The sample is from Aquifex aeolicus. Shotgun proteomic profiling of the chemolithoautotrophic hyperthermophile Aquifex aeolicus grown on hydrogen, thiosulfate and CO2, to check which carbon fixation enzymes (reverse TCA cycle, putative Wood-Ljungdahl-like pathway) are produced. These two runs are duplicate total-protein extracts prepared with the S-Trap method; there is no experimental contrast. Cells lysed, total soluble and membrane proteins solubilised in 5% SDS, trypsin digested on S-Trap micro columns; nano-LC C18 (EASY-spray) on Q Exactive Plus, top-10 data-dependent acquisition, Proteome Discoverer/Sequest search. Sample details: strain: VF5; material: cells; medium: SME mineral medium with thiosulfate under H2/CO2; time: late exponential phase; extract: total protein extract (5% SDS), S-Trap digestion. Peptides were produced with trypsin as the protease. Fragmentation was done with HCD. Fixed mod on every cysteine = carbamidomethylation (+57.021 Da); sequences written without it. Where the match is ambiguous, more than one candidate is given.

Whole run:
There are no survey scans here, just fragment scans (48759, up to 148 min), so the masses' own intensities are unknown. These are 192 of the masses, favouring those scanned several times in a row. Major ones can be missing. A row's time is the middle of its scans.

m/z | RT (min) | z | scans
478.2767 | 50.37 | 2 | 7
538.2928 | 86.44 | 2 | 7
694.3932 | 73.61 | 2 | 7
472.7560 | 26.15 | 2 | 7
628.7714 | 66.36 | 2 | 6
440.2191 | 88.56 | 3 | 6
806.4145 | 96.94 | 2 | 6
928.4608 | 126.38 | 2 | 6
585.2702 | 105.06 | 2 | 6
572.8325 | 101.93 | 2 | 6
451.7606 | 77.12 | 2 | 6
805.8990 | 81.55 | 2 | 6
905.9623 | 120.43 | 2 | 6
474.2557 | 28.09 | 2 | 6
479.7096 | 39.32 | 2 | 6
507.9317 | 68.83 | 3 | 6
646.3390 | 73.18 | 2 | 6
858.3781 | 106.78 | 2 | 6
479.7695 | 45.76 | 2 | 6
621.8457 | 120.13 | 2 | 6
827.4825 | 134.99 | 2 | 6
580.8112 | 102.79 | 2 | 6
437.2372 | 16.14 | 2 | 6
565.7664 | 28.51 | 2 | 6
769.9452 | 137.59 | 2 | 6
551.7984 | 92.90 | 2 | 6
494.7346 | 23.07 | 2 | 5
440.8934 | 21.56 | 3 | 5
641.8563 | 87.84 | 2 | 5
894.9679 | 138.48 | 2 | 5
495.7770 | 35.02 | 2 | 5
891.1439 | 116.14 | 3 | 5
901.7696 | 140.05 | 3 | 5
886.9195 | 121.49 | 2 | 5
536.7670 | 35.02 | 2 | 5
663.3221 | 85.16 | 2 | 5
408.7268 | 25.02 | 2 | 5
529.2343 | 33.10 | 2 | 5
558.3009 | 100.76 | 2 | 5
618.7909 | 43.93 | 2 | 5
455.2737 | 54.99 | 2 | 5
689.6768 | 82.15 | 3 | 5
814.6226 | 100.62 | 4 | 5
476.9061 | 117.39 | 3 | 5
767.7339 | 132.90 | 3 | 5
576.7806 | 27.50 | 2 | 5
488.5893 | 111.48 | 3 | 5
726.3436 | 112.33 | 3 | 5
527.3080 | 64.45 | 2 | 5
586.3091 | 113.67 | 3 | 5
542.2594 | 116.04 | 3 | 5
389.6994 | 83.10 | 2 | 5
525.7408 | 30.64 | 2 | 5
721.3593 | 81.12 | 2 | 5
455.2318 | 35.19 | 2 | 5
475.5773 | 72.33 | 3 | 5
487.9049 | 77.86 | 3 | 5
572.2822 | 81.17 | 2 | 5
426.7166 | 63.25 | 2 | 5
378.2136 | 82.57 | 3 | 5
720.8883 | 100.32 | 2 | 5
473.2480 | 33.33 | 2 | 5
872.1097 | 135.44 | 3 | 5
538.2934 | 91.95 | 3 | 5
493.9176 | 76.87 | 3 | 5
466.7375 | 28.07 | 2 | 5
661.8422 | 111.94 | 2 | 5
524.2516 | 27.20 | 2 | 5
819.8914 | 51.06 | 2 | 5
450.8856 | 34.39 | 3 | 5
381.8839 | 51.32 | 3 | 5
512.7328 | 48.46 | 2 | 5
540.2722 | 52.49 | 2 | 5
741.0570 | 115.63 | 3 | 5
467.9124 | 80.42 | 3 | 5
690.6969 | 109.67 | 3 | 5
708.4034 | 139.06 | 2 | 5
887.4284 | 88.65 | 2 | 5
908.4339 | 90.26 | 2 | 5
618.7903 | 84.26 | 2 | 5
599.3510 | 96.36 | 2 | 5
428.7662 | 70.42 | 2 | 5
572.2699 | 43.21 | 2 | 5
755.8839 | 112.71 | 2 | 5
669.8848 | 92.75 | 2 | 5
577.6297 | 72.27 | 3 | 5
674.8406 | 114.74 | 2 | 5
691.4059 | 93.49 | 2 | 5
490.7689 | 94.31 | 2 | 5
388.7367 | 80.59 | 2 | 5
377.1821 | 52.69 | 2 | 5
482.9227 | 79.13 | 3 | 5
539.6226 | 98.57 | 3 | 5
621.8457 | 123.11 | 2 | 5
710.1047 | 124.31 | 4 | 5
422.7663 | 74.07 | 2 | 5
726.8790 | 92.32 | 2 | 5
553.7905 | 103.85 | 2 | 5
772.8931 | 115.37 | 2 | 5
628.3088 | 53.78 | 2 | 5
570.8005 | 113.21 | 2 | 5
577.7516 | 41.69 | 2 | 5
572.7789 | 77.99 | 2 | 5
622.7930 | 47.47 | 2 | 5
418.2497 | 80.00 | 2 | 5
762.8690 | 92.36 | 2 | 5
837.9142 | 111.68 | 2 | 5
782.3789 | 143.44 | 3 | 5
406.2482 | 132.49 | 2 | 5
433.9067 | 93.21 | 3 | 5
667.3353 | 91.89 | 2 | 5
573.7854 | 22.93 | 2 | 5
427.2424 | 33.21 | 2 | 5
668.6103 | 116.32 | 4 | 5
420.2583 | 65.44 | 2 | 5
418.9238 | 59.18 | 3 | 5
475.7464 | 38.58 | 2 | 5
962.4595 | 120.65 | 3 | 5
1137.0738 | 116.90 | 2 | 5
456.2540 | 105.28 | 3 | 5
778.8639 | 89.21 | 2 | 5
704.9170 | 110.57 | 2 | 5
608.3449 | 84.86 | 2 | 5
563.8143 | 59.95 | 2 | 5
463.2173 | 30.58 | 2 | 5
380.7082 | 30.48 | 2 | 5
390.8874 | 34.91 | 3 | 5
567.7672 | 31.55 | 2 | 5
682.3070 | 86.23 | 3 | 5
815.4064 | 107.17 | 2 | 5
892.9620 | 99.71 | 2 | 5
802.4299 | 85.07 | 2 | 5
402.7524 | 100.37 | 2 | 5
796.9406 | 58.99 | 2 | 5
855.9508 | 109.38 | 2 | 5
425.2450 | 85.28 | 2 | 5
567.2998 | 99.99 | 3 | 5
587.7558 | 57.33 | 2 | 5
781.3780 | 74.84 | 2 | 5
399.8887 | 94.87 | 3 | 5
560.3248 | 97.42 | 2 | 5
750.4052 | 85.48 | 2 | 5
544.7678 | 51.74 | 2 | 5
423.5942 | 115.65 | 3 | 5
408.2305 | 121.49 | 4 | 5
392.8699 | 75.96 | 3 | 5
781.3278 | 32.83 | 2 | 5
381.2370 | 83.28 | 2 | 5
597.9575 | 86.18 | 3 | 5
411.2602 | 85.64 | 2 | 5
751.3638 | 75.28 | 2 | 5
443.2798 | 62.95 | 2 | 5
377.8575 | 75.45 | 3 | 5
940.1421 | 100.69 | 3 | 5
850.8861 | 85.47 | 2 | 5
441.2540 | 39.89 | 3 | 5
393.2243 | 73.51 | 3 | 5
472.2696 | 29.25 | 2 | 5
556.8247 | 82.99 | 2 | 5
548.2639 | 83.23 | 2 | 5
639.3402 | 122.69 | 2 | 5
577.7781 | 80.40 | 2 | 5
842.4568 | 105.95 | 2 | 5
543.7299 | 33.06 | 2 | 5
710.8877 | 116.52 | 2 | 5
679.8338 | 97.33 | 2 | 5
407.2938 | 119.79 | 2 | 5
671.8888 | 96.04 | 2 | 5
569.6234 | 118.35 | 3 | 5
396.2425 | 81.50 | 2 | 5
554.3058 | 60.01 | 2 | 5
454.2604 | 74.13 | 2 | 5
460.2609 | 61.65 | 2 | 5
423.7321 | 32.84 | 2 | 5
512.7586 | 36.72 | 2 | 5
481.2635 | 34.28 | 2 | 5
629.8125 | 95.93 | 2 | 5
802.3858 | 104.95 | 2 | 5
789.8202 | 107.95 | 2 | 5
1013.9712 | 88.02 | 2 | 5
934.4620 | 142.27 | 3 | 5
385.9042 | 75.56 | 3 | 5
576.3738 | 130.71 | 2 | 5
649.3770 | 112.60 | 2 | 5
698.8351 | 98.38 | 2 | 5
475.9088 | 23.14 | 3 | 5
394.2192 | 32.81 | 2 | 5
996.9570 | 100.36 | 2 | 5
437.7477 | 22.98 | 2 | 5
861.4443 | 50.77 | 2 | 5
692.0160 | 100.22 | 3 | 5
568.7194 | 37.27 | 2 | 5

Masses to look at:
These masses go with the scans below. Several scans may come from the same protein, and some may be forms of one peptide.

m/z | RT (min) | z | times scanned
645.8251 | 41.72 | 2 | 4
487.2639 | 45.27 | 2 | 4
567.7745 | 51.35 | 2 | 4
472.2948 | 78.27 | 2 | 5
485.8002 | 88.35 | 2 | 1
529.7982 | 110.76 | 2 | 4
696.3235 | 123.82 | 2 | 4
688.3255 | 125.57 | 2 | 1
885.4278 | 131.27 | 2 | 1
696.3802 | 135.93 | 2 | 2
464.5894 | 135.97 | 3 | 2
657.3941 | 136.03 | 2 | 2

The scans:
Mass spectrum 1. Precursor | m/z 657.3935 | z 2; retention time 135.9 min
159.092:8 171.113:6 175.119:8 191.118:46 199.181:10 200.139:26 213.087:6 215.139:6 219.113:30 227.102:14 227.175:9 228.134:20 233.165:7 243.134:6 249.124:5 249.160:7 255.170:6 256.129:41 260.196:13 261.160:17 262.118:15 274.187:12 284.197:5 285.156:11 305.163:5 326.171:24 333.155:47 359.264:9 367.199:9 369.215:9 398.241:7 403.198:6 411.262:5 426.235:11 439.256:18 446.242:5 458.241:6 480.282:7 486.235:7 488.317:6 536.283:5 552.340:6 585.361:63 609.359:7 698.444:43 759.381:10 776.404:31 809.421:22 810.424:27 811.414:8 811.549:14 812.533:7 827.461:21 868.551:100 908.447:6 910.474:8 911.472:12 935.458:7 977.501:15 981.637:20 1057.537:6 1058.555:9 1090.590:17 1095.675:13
Assignment: AFNLGILPEVIK (prob. 0.99)
Peak identities: LG internal (171.113); a2 (191.118); IL-CO internal (199.181); NL-CO internal (200.139); b2 (219.113); PE internal (227.102); IL internal (227.175); NL internal (228.134); y2 (260.196); FN internal (262.118); LGI internal (284.197); NLG internal (285.156); a3 (305.163); PEV internal (326.171); b3 (333.155); y3 (359.264); NLGI internal (398.241); LPEV internal (439.256); b4 (446.242); b5-NH3 (486.235); y5 (585.361); y6 (698.444); y8 (868.551); y9 (981.637); y10 (1095.675)

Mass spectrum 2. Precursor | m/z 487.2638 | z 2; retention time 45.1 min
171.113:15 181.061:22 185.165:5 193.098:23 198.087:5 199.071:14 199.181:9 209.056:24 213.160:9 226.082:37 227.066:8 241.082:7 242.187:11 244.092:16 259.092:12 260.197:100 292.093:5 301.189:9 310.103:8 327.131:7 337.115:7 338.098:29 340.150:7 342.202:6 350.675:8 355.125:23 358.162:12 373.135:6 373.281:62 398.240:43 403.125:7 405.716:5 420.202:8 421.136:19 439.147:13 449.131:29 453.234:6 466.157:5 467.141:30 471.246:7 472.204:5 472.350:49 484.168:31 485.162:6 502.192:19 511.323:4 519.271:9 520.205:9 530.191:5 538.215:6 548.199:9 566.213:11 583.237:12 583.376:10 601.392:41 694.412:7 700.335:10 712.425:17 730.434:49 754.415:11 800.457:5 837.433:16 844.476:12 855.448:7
Assignment: ENEEVILK (prob. 0.99)
Peak identities: VI-CO internal (185.165); VI internal (213.160); b2-H2O (226.082); b2-NH3 (227.066); EE-H2O internal (241.082); y2-H2O (242.187); b2 (244.092); EE internal (259.092); y2 (260.197); EEV-H2O internal (340.150); EVI internal (342.202); b3-H2O (355.125); EEV internal (358.162); b3 (373.135); y3 (373.281); EEVI internal (471.246); NEEV internal (472.204); y4 (472.350); b4-H2O (484.168); b5-H2O (583.237); y5-H2O (583.376); y5 (601.392); y6-H2O (712.425); y6 (730.434); y7 (844.476)

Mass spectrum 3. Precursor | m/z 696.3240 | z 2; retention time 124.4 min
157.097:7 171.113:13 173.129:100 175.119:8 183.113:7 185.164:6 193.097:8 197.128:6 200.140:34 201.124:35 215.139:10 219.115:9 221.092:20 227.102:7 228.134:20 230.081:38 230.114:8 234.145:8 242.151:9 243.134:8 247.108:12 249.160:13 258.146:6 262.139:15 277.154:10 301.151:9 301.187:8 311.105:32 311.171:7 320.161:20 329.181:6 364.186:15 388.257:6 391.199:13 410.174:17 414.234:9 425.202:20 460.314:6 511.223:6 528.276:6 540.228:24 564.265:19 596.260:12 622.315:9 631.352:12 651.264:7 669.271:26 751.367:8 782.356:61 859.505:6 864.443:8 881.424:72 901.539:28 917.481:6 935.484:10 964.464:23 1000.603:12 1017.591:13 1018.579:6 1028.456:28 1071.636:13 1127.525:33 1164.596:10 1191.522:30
Assignment: SIYM(ox)VLEDYDK (prob. 0.99)
Peak identities: a2 (173.129); b2-H2O (183.113); b2 (201.124); LE-CO internal (215.139); LE internal (243.134); IY-CO internal (249.160); y2 (262.139); IY internal (277.154); YM(ox) internal (311.105); b3 (364.186); YM(ox)V internal (410.174); y3 (425.202); b4 (511.223); y4 (540.228); y9-CH4SO++ (564.265); y9++ (596.260); y5-H2O (651.264); y5 (669.271); y6 (782.356); y7 (881.424); y8-CH4SO (964.464); y8 (1028.456); y9-CH4SO (1127.525); y9 (1191.522)

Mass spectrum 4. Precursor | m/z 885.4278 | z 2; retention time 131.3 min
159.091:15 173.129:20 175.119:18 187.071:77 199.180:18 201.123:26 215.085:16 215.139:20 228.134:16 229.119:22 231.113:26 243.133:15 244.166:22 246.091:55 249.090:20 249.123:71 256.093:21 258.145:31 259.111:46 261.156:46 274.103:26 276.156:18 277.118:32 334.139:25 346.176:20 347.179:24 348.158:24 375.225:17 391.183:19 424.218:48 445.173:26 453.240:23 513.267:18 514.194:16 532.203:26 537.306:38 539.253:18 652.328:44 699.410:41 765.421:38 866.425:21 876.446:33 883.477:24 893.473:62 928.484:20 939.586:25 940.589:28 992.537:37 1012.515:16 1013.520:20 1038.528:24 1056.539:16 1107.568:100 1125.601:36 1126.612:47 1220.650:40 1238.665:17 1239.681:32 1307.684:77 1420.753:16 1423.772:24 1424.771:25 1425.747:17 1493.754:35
Assignment: EFGESLDVQLDLYNK (prob. 0.90)
Peak identities: SL-CO internal (173.129); GE internal (187.071); SL internal (201.123); VQ internal (228.134); LD internal (229.119); a2 (249.123); GES-H2O internal (256.093); b2-H2O (259.111); y2 (261.156); GES internal (274.103); b2 (277.118); b3 (334.139); y3 (424.218); b4-H2O (445.173); b5-H2O (532.203); y4 (537.306); y5 (652.328); y6 (765.421); y7-NH3 (876.446); y7 (893.473); y8 (992.537); y9 (1107.568); y10 (1220.650); y11 (1307.684); y13 (1493.754)

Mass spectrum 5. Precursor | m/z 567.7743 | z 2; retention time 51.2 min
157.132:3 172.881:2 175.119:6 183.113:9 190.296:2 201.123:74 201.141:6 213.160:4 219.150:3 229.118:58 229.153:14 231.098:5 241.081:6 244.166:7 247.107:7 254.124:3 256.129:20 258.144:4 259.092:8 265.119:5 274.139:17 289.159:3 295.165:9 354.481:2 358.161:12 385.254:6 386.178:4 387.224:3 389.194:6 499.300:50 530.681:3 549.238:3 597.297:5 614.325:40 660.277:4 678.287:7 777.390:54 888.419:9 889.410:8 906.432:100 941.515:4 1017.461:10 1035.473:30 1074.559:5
Assignment: VEEYDNRPL (prob. 0.99)
Peak identities: a2 (201.123); b2 (229.118); y2 (229.153); EE-CO internal (231.098); EE-H2O internal (241.081); EE internal (259.092); b3 (358.161); y3 (385.254); DNR internal (386.178); y6++ (389.194); y4 (499.300); YDNR internal (549.238); y5-NH3 (597.297); y5 (614.325); y6 (777.390); y7-H2O (888.419); y7-NH3 (889.410); y7 (906.432); y8-H2O (1017.461); y8 (1035.473)

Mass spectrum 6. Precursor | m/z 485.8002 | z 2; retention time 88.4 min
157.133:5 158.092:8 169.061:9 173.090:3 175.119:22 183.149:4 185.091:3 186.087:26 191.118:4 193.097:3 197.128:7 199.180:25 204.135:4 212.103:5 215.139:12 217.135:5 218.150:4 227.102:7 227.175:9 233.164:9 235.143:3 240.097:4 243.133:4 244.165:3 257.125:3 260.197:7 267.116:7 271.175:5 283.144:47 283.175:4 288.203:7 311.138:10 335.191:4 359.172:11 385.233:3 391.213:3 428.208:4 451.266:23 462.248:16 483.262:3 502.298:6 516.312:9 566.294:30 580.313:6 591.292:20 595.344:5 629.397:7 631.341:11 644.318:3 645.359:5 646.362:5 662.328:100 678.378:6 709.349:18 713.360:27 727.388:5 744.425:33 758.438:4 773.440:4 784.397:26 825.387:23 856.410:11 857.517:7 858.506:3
Assignment: ILLENALGK (prob. 0.90)
Peak identities: a2 (199.180); y2 (204.135); b2 (227.175); y5 (502.298); y6 (631.341); y7 (744.425); y8 (857.517)
Apparently also in the isolation window: ANAFDYLR/2 at m/z 485.24, with y1 (175.119); b2 (186.087); b3 (257.125); y2 (288.203); y3 (451.266); y4 (566.294); y5 (713.360); y6 (784.397)

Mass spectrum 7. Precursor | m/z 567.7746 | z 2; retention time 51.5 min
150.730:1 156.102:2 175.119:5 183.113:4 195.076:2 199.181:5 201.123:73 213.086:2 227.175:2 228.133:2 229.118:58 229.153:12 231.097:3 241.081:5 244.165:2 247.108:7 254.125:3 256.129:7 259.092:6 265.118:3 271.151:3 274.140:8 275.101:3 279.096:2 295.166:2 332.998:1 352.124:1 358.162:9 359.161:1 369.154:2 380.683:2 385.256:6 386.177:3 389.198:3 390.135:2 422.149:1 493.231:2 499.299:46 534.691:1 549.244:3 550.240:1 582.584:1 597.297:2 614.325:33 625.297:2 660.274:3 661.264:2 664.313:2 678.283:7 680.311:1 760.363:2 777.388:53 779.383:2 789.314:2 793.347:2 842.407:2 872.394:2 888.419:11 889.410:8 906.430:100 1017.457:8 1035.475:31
Same precursor as scan 5 and at about the same time. Shared peaks include that scan's y2, y3, y4, y5, y6, y6++, y7 and y8.
Assignment: VEEYDNRPL (prob. 0.99)
Peak identities: a2 (201.123); b2 (229.118); y2 (229.153); EE-CO internal (231.097); EE-H2O internal (241.081); EE internal (259.092); NR internal (271.151); YD internal (279.096); b3 (358.162); y6-NH3++ (380.683); y3 (385.256); DNR internal (386.177); y6++ (389.198); y4 (499.299); YDNR internal (549.244); y5-NH3 (597.297); y5 (614.325); y6-NH3 (760.363); y6 (777.388); y7-H2O (888.419); y7-NH3 (889.410); y7 (906.430); y8-H2O (1017.457); y8 (1035.475)

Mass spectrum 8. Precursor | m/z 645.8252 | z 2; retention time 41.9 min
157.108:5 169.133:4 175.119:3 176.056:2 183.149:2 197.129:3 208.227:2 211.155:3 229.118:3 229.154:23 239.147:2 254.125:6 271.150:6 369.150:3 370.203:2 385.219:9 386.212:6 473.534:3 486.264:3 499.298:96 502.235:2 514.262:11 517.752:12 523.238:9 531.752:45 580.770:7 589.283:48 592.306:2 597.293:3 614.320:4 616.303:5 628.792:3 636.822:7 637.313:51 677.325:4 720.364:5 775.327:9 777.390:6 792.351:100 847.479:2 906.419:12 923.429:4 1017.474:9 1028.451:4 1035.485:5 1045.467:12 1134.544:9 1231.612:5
Relative to scan 7, this peptide measures about 156.10 Da heavier. The peaks in common include scan 7's y2, y4, y5 and y6. Shifted by that mass: that scan's b2 to 385.219 (b3 here), b3 to 514.262 (b4 here).
Assignment: RVEEYDNRPL (prob. 0.99)
Peak identities: VE internal (229.118); y2 (229.154); b2-NH3 (239.147); NR internal (271.150); b3 (385.219); a4 (486.264); y4 (499.298); b4 (514.262); b8-NH3++ (523.238); b8++ (531.752); y5-NH3 (597.293); y5 (614.320); p-H2O++ (636.822); p-NH3++ (637.313); b5 (677.325); b6-NH3 (775.327); y6 (777.390); b6 (792.351); b8-NH3 (1045.467); y9 (1134.544)

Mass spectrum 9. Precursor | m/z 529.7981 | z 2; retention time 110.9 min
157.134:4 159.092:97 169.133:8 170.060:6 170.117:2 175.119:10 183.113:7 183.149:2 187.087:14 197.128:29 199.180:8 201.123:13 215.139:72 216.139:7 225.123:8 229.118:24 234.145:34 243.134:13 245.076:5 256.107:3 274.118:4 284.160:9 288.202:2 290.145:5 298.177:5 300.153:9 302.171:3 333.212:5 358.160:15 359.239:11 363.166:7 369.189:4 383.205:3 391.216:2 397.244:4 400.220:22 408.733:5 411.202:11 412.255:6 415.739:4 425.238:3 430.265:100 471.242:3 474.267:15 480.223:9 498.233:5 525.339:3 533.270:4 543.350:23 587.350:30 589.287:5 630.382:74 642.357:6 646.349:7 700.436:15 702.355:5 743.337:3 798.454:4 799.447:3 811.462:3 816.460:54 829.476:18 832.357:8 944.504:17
Assignment: ELWSLPVSK (prob. 0.99)
Peak identities: imm. W (159.092); PV-CO internal (169.133); SL-H2O internal (183.113); PV internal (197.128); SL internal (201.123); a2 (215.139); b2-H2O (225.123); y2 (234.145); b2 (243.134); WS-H2O internal (256.107); WS internal (274.118); PVS internal (284.160); SLP internal (298.177); y3 (333.212); SLPV internal (397.244); y7-NH3++ (400.220); y7++ (408.733); b3-H2O (411.202); y4-H2O (412.255); y4 (430.265); b4-H2O (498.233); y5-H2O (525.339); y5 (543.350); y6 (630.382); y7-H2O (798.454); y7 (816.460)

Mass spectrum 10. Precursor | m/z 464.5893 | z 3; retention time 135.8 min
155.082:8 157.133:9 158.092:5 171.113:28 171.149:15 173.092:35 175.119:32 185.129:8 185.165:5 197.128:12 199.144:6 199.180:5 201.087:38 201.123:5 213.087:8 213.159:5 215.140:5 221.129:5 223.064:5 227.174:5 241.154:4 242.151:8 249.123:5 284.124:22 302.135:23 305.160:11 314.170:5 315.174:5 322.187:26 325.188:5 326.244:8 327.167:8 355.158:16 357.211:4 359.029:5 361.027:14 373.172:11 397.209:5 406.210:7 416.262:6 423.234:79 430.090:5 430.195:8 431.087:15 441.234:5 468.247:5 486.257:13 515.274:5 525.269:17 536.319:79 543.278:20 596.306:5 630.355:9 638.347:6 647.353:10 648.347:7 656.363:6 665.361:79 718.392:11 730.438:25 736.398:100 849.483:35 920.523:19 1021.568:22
Assignment: GIAETALAELTFR (prob. 0.99)
Peak identities: TA-H2O internal (155.082); IA-CO internal (157.133); y1-NH3 (158.092); b2 (171.113); TA internal (173.092); y1 (175.119); IA internal (185.129); LT-H2O internal (197.128); AE internal (201.087); LT internal (215.140); TF-CO internal (221.129); b3 (242.151); TF internal (249.123); AET-H2O internal (284.124); AET internal (302.135); y2-NH3 (305.160); IAE internal (314.170); y2 (322.187); TALA internal (357.211); AETA internal (373.172); y3-NH3 (406.210); y3 (423.234); b6-H2O (525.269); y4 (536.319); b6 (543.278); b7-H2O (638.347); y5-H2O (647.353); b7 (656.363); y5 (665.361); y6-H2O (718.392); y6 (736.398); y7 (849.483); y8 (920.523); y9 (1021.568)

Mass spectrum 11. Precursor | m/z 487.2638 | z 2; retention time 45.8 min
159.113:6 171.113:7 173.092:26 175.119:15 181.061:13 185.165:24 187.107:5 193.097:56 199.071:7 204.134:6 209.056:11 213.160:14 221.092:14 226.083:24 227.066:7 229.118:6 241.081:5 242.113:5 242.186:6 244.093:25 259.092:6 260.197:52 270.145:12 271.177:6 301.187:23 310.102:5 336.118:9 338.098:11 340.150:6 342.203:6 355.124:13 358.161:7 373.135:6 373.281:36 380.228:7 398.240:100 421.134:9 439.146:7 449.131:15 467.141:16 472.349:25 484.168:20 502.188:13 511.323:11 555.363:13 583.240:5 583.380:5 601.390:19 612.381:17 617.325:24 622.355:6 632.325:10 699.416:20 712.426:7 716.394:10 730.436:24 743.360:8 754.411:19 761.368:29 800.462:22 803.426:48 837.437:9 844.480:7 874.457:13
Same precursor as scan 2. Shared peaks include scan 2's b2, b3, y2, y3, y4, y5, y6 and y7.
Assignment: ENEEVILK (prob. 0.99)
Peak identities: b2-H2O (226.083); b2-NH3 (227.066); y2-H2O (242.186); b2 (244.093); y2 (260.197); EEV-H2O internal (340.150); EVI internal (342.203); b3-H2O (355.124); EEV internal (358.161); b3 (373.135); y3 (373.281); y4 (472.349); b4-H2O (484.168); b5-H2O (583.240); y5-H2O (583.380); y5 (601.390); y6-H2O (712.426); y6 (730.436); y7 (844.480)
Apparently also in the isolation window: GYDQLPPGK/2 at m/z 487.75, with y2 (204.134); b2 (221.092); y3 (301.187); b3 (336.118); y4 (398.240); y5 (511.323); y7 (754.411)

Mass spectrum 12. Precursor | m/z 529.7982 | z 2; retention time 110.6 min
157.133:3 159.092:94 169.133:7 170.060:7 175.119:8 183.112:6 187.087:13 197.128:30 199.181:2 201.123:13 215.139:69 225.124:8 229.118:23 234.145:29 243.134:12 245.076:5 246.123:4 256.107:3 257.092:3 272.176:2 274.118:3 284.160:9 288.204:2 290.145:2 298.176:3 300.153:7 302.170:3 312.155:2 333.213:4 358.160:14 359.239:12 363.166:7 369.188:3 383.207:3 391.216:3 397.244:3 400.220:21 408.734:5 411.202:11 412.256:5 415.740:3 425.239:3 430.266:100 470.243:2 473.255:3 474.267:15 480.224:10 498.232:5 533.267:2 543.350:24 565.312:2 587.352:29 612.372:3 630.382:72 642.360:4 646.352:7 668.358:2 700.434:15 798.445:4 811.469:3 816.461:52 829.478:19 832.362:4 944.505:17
The same precursor as scan 9 and at about the same time. Recurring here: scan 9's b2, y2, y3, y4, y5, y6, y7 and y7++.
Assignment: ELWSLPVSK (prob. 0.99)
Peak identities: imm. W (159.092); PV-CO internal (169.133); SL-H2O internal (183.112); PV internal (197.128); SL internal (201.123); a2 (215.139); b2-H2O (225.124); y2 (234.145); b2 (243.134); WS-CO internal (246.123); WS-H2O internal (256.107); y5++ (272.176); WS internal (274.118); PVS internal (284.160); SLP internal (298.176); y3 (333.213); SLPV internal (397.244); y7-NH3++ (400.220); y7++ (408.734); b3-H2O (411.202); y4-H2O (412.256); y4 (430.266); b4-H2O (498.232); y5 (543.350); y6-H2O (612.372); y6 (630.382); y7-H2O (798.445); y7 (816.461)

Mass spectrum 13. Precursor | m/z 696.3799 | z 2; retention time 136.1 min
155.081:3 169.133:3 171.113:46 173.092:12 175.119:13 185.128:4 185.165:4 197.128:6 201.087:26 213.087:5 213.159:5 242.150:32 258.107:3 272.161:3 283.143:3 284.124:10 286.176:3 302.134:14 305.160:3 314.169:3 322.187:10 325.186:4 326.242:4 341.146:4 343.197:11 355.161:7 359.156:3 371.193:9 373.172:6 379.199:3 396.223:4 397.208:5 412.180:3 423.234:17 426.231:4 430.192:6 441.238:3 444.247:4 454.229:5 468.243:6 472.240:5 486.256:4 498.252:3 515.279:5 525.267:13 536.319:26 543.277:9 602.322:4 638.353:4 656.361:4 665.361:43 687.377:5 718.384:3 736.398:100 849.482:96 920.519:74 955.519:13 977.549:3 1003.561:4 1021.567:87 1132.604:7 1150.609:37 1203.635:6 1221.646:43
The same neutral mass as scan 10, at another charge and at about the same time. Shared peaks include scan 10's y2, y3, y4, y5, y6, y7, y8 and y9.
Assignment: GIAETALAELTFR (prob. 0.99)
Peak identities: TA-H2O internal (155.081); b2 (171.113); TA internal (173.092); y1 (175.119); IA internal (185.128); AE internal (201.087); b3 (242.150); AET-H2O internal (284.124); TAL internal (286.176); AET internal (302.134); y2-NH3 (305.160); IAE internal (314.169); y2 (322.187); a4 (343.197); b4 (371.193); AETA internal (373.172); y3 (423.234); a5 (444.247); b5-H2O (454.229); b5 (472.240); a6 (515.279); b6-H2O (525.267); y4 (536.319); b6 (543.277); y11-H2O++ (602.322); b7-H2O (638.353); b7 (656.361); y5 (665.361); p-H2O++ (687.377); y6-H2O (718.384); y6 (736.398); y7 (849.482); y8 (920.519); y9-H2O (1003.561); y9 (1021.567); y10-H2O (1132.604); y10 (1150.609); y11-H2O (1203.635); y11 (1221.646)

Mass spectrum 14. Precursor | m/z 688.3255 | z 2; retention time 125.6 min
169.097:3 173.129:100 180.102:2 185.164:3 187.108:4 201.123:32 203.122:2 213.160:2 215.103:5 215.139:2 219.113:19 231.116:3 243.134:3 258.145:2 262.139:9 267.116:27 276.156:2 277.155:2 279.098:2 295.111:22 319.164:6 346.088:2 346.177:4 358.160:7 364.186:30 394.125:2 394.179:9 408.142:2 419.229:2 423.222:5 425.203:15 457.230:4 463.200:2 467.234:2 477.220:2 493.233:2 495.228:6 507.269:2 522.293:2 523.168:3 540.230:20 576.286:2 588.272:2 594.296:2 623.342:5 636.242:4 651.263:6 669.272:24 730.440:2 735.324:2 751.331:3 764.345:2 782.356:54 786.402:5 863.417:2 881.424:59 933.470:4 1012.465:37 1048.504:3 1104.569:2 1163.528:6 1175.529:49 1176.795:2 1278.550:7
Against scan 3, the neutral mass is about 16.00 Da lighter. Recurring here: scan 3's b2, b3, y2, y3, y4, y5, y6 and y7. Moved by the same mass, divided by the ion's charge: scan 3's b4 to 495.228, y8 to 1012.465, y9 to 1175.529, y9++ to 588.272.
Assignment: SIYMVLEDYDK (prob. 0.99)
Peak identities: a2 (173.129); VL-CO internal (185.164); b2 (201.123); MV-CO internal (203.122); VL internal (213.160); LE-CO internal (215.139); MV internal (231.116); LE internal (243.134); y2 (262.139); YM-CO internal (267.116); IY internal (277.155); DY internal (279.098); YM internal (295.111); b3-H2O (346.177); LED internal (358.160); b3 (364.186); DYD internal (394.125); YMV internal (394.179); EDY internal (408.142); y3 (425.203); VLED internal (457.230); a4 (467.234); b4-H2O (477.220); b4 (495.228); EDYD internal (523.168); y4 (540.230); b5-H2O (576.286); y9++ (588.272); b5 (594.296); y5-H2O (651.263); y5 (669.272); y6-H2O (764.345); y6 (782.356); y7-H2O (863.417); y7 (881.424); y8 (1012.465); y9 (1175.529)

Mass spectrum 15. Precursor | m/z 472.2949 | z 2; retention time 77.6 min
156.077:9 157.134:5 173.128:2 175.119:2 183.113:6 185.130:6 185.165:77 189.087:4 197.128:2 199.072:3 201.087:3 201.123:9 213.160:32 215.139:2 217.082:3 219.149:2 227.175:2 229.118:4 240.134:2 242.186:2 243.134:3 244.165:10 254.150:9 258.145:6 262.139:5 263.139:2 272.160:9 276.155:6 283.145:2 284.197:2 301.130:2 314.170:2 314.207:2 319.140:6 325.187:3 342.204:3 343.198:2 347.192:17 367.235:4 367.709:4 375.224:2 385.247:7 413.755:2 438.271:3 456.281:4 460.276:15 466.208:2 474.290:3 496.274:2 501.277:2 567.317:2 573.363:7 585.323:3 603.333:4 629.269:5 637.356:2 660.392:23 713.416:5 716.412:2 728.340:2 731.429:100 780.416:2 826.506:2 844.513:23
Assignment: VLASILAEK (prob. 0.99)
Peak identities: LA-CO internal (157.134); SI-CO internal (173.128); SI-H2O internal (183.113); LA internal (185.130); a2 (185.165); AE internal (201.087); SI internal (201.123); b2 (213.160); IL internal (227.175); LAS-H2O internal (254.150); y2-H2O (258.145); LAS internal (272.160); y2 (276.155); b3 (284.197); LAE internal (314.170); SIL internal (314.207); y3 (347.192); LASI internal (385.247); y8-H2O++ (413.755); y4 (460.276); y5 (573.363); y6 (660.392); y7-H2O (713.416); y7 (731.429); y8-H2O (826.506); y8 (844.513)
Apparently also in the isolation window: EVLEVLKD/2 at m/z 472.77, with b2 (229.118); y2 (262.139); b3 (342.204); y3 (375.224); y4 (474.290); y5 (603.333)

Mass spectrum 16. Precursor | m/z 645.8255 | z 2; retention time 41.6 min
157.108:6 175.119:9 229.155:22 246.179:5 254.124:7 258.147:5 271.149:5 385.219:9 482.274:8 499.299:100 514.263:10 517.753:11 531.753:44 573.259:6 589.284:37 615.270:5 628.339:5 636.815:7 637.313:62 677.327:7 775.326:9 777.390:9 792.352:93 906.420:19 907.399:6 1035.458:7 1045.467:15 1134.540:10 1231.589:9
The same precursor as scan 8 and at about the same time. The peaks in common include that scan's b4, b5, b6, b8++, y2, y4, y6 and y9.
Assignment: RVEEYDNRPL (prob. 0.99)
Peak identities: y2 (229.155); NR internal (271.149); b3 (385.219); y4-NH3 (482.274); y4 (499.299); b4 (514.263); b8++ (531.753); p-H2O++ (636.815); p-NH3++ (637.313); b5 (677.327); b6-NH3 (775.326); y6 (777.390); b6 (792.352); y7 (906.420); b8-NH3 (1045.467); y9 (1134.540)

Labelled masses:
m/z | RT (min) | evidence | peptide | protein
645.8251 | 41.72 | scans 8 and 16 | RVEEYDNRPL | Lipopolysaccharide assembly protein A domain-containing protein (O67508)
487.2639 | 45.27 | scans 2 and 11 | ENEEVILK | Lipopolysaccharide assembly protein A domain-containing protein (O67508)
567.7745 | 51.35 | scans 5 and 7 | VEEYDNRPL | Lipopolysaccharide assembly protein A domain-containing protein (O67508)
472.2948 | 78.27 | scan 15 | VLASILAEK | Lipopolysaccharide assembly protein A domain-containing protein (O67508)
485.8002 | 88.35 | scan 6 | ILLENALGK | Lipopolysaccharide assembly protein A domain-containing protein (O67508)
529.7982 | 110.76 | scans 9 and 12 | ELWSLPVSK | Lipopolysaccharide assembly protein A domain-containing protein (O67508)
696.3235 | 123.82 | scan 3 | SIYM(ox)VLEDYDK | Lipopolysaccharide assembly protein A domain-containing protein (O67508)
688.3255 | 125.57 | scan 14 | SIYMVLEDYDK | Lipopolysaccharide assembly protein A domain-containing protein (O67508)
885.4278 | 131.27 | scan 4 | EFGESLDVQLDLYNK | Lipopolysaccharide assembly protein A domain-containing protein (O67508)
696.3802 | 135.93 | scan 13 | GIAETALAELTFR | Lipopolysaccharide assembly protein A domain-containing protein (O67508)
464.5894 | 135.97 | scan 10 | GIAETALAELTFR | Lipopolysaccharide assembly protein A domain-containing protein (O67508)
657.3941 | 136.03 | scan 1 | AFNLGILPEVIK | Lipopolysaccharide assembly protein A domain-containing protein (O67508)

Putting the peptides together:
- Scans 1, 2, 3, 4, 5, 6, 7, 8, 9, 10, 11, 12, 13, 14, 15 and 16: 10 peptides of Lipopolysaccharide assembly protein A domain-containing protein (aq_1558, O67508). These scans cover residues 111-138, 146-154, 167-177, 200-208, 212-228, 247-258 and 356-365 of its 365 residues.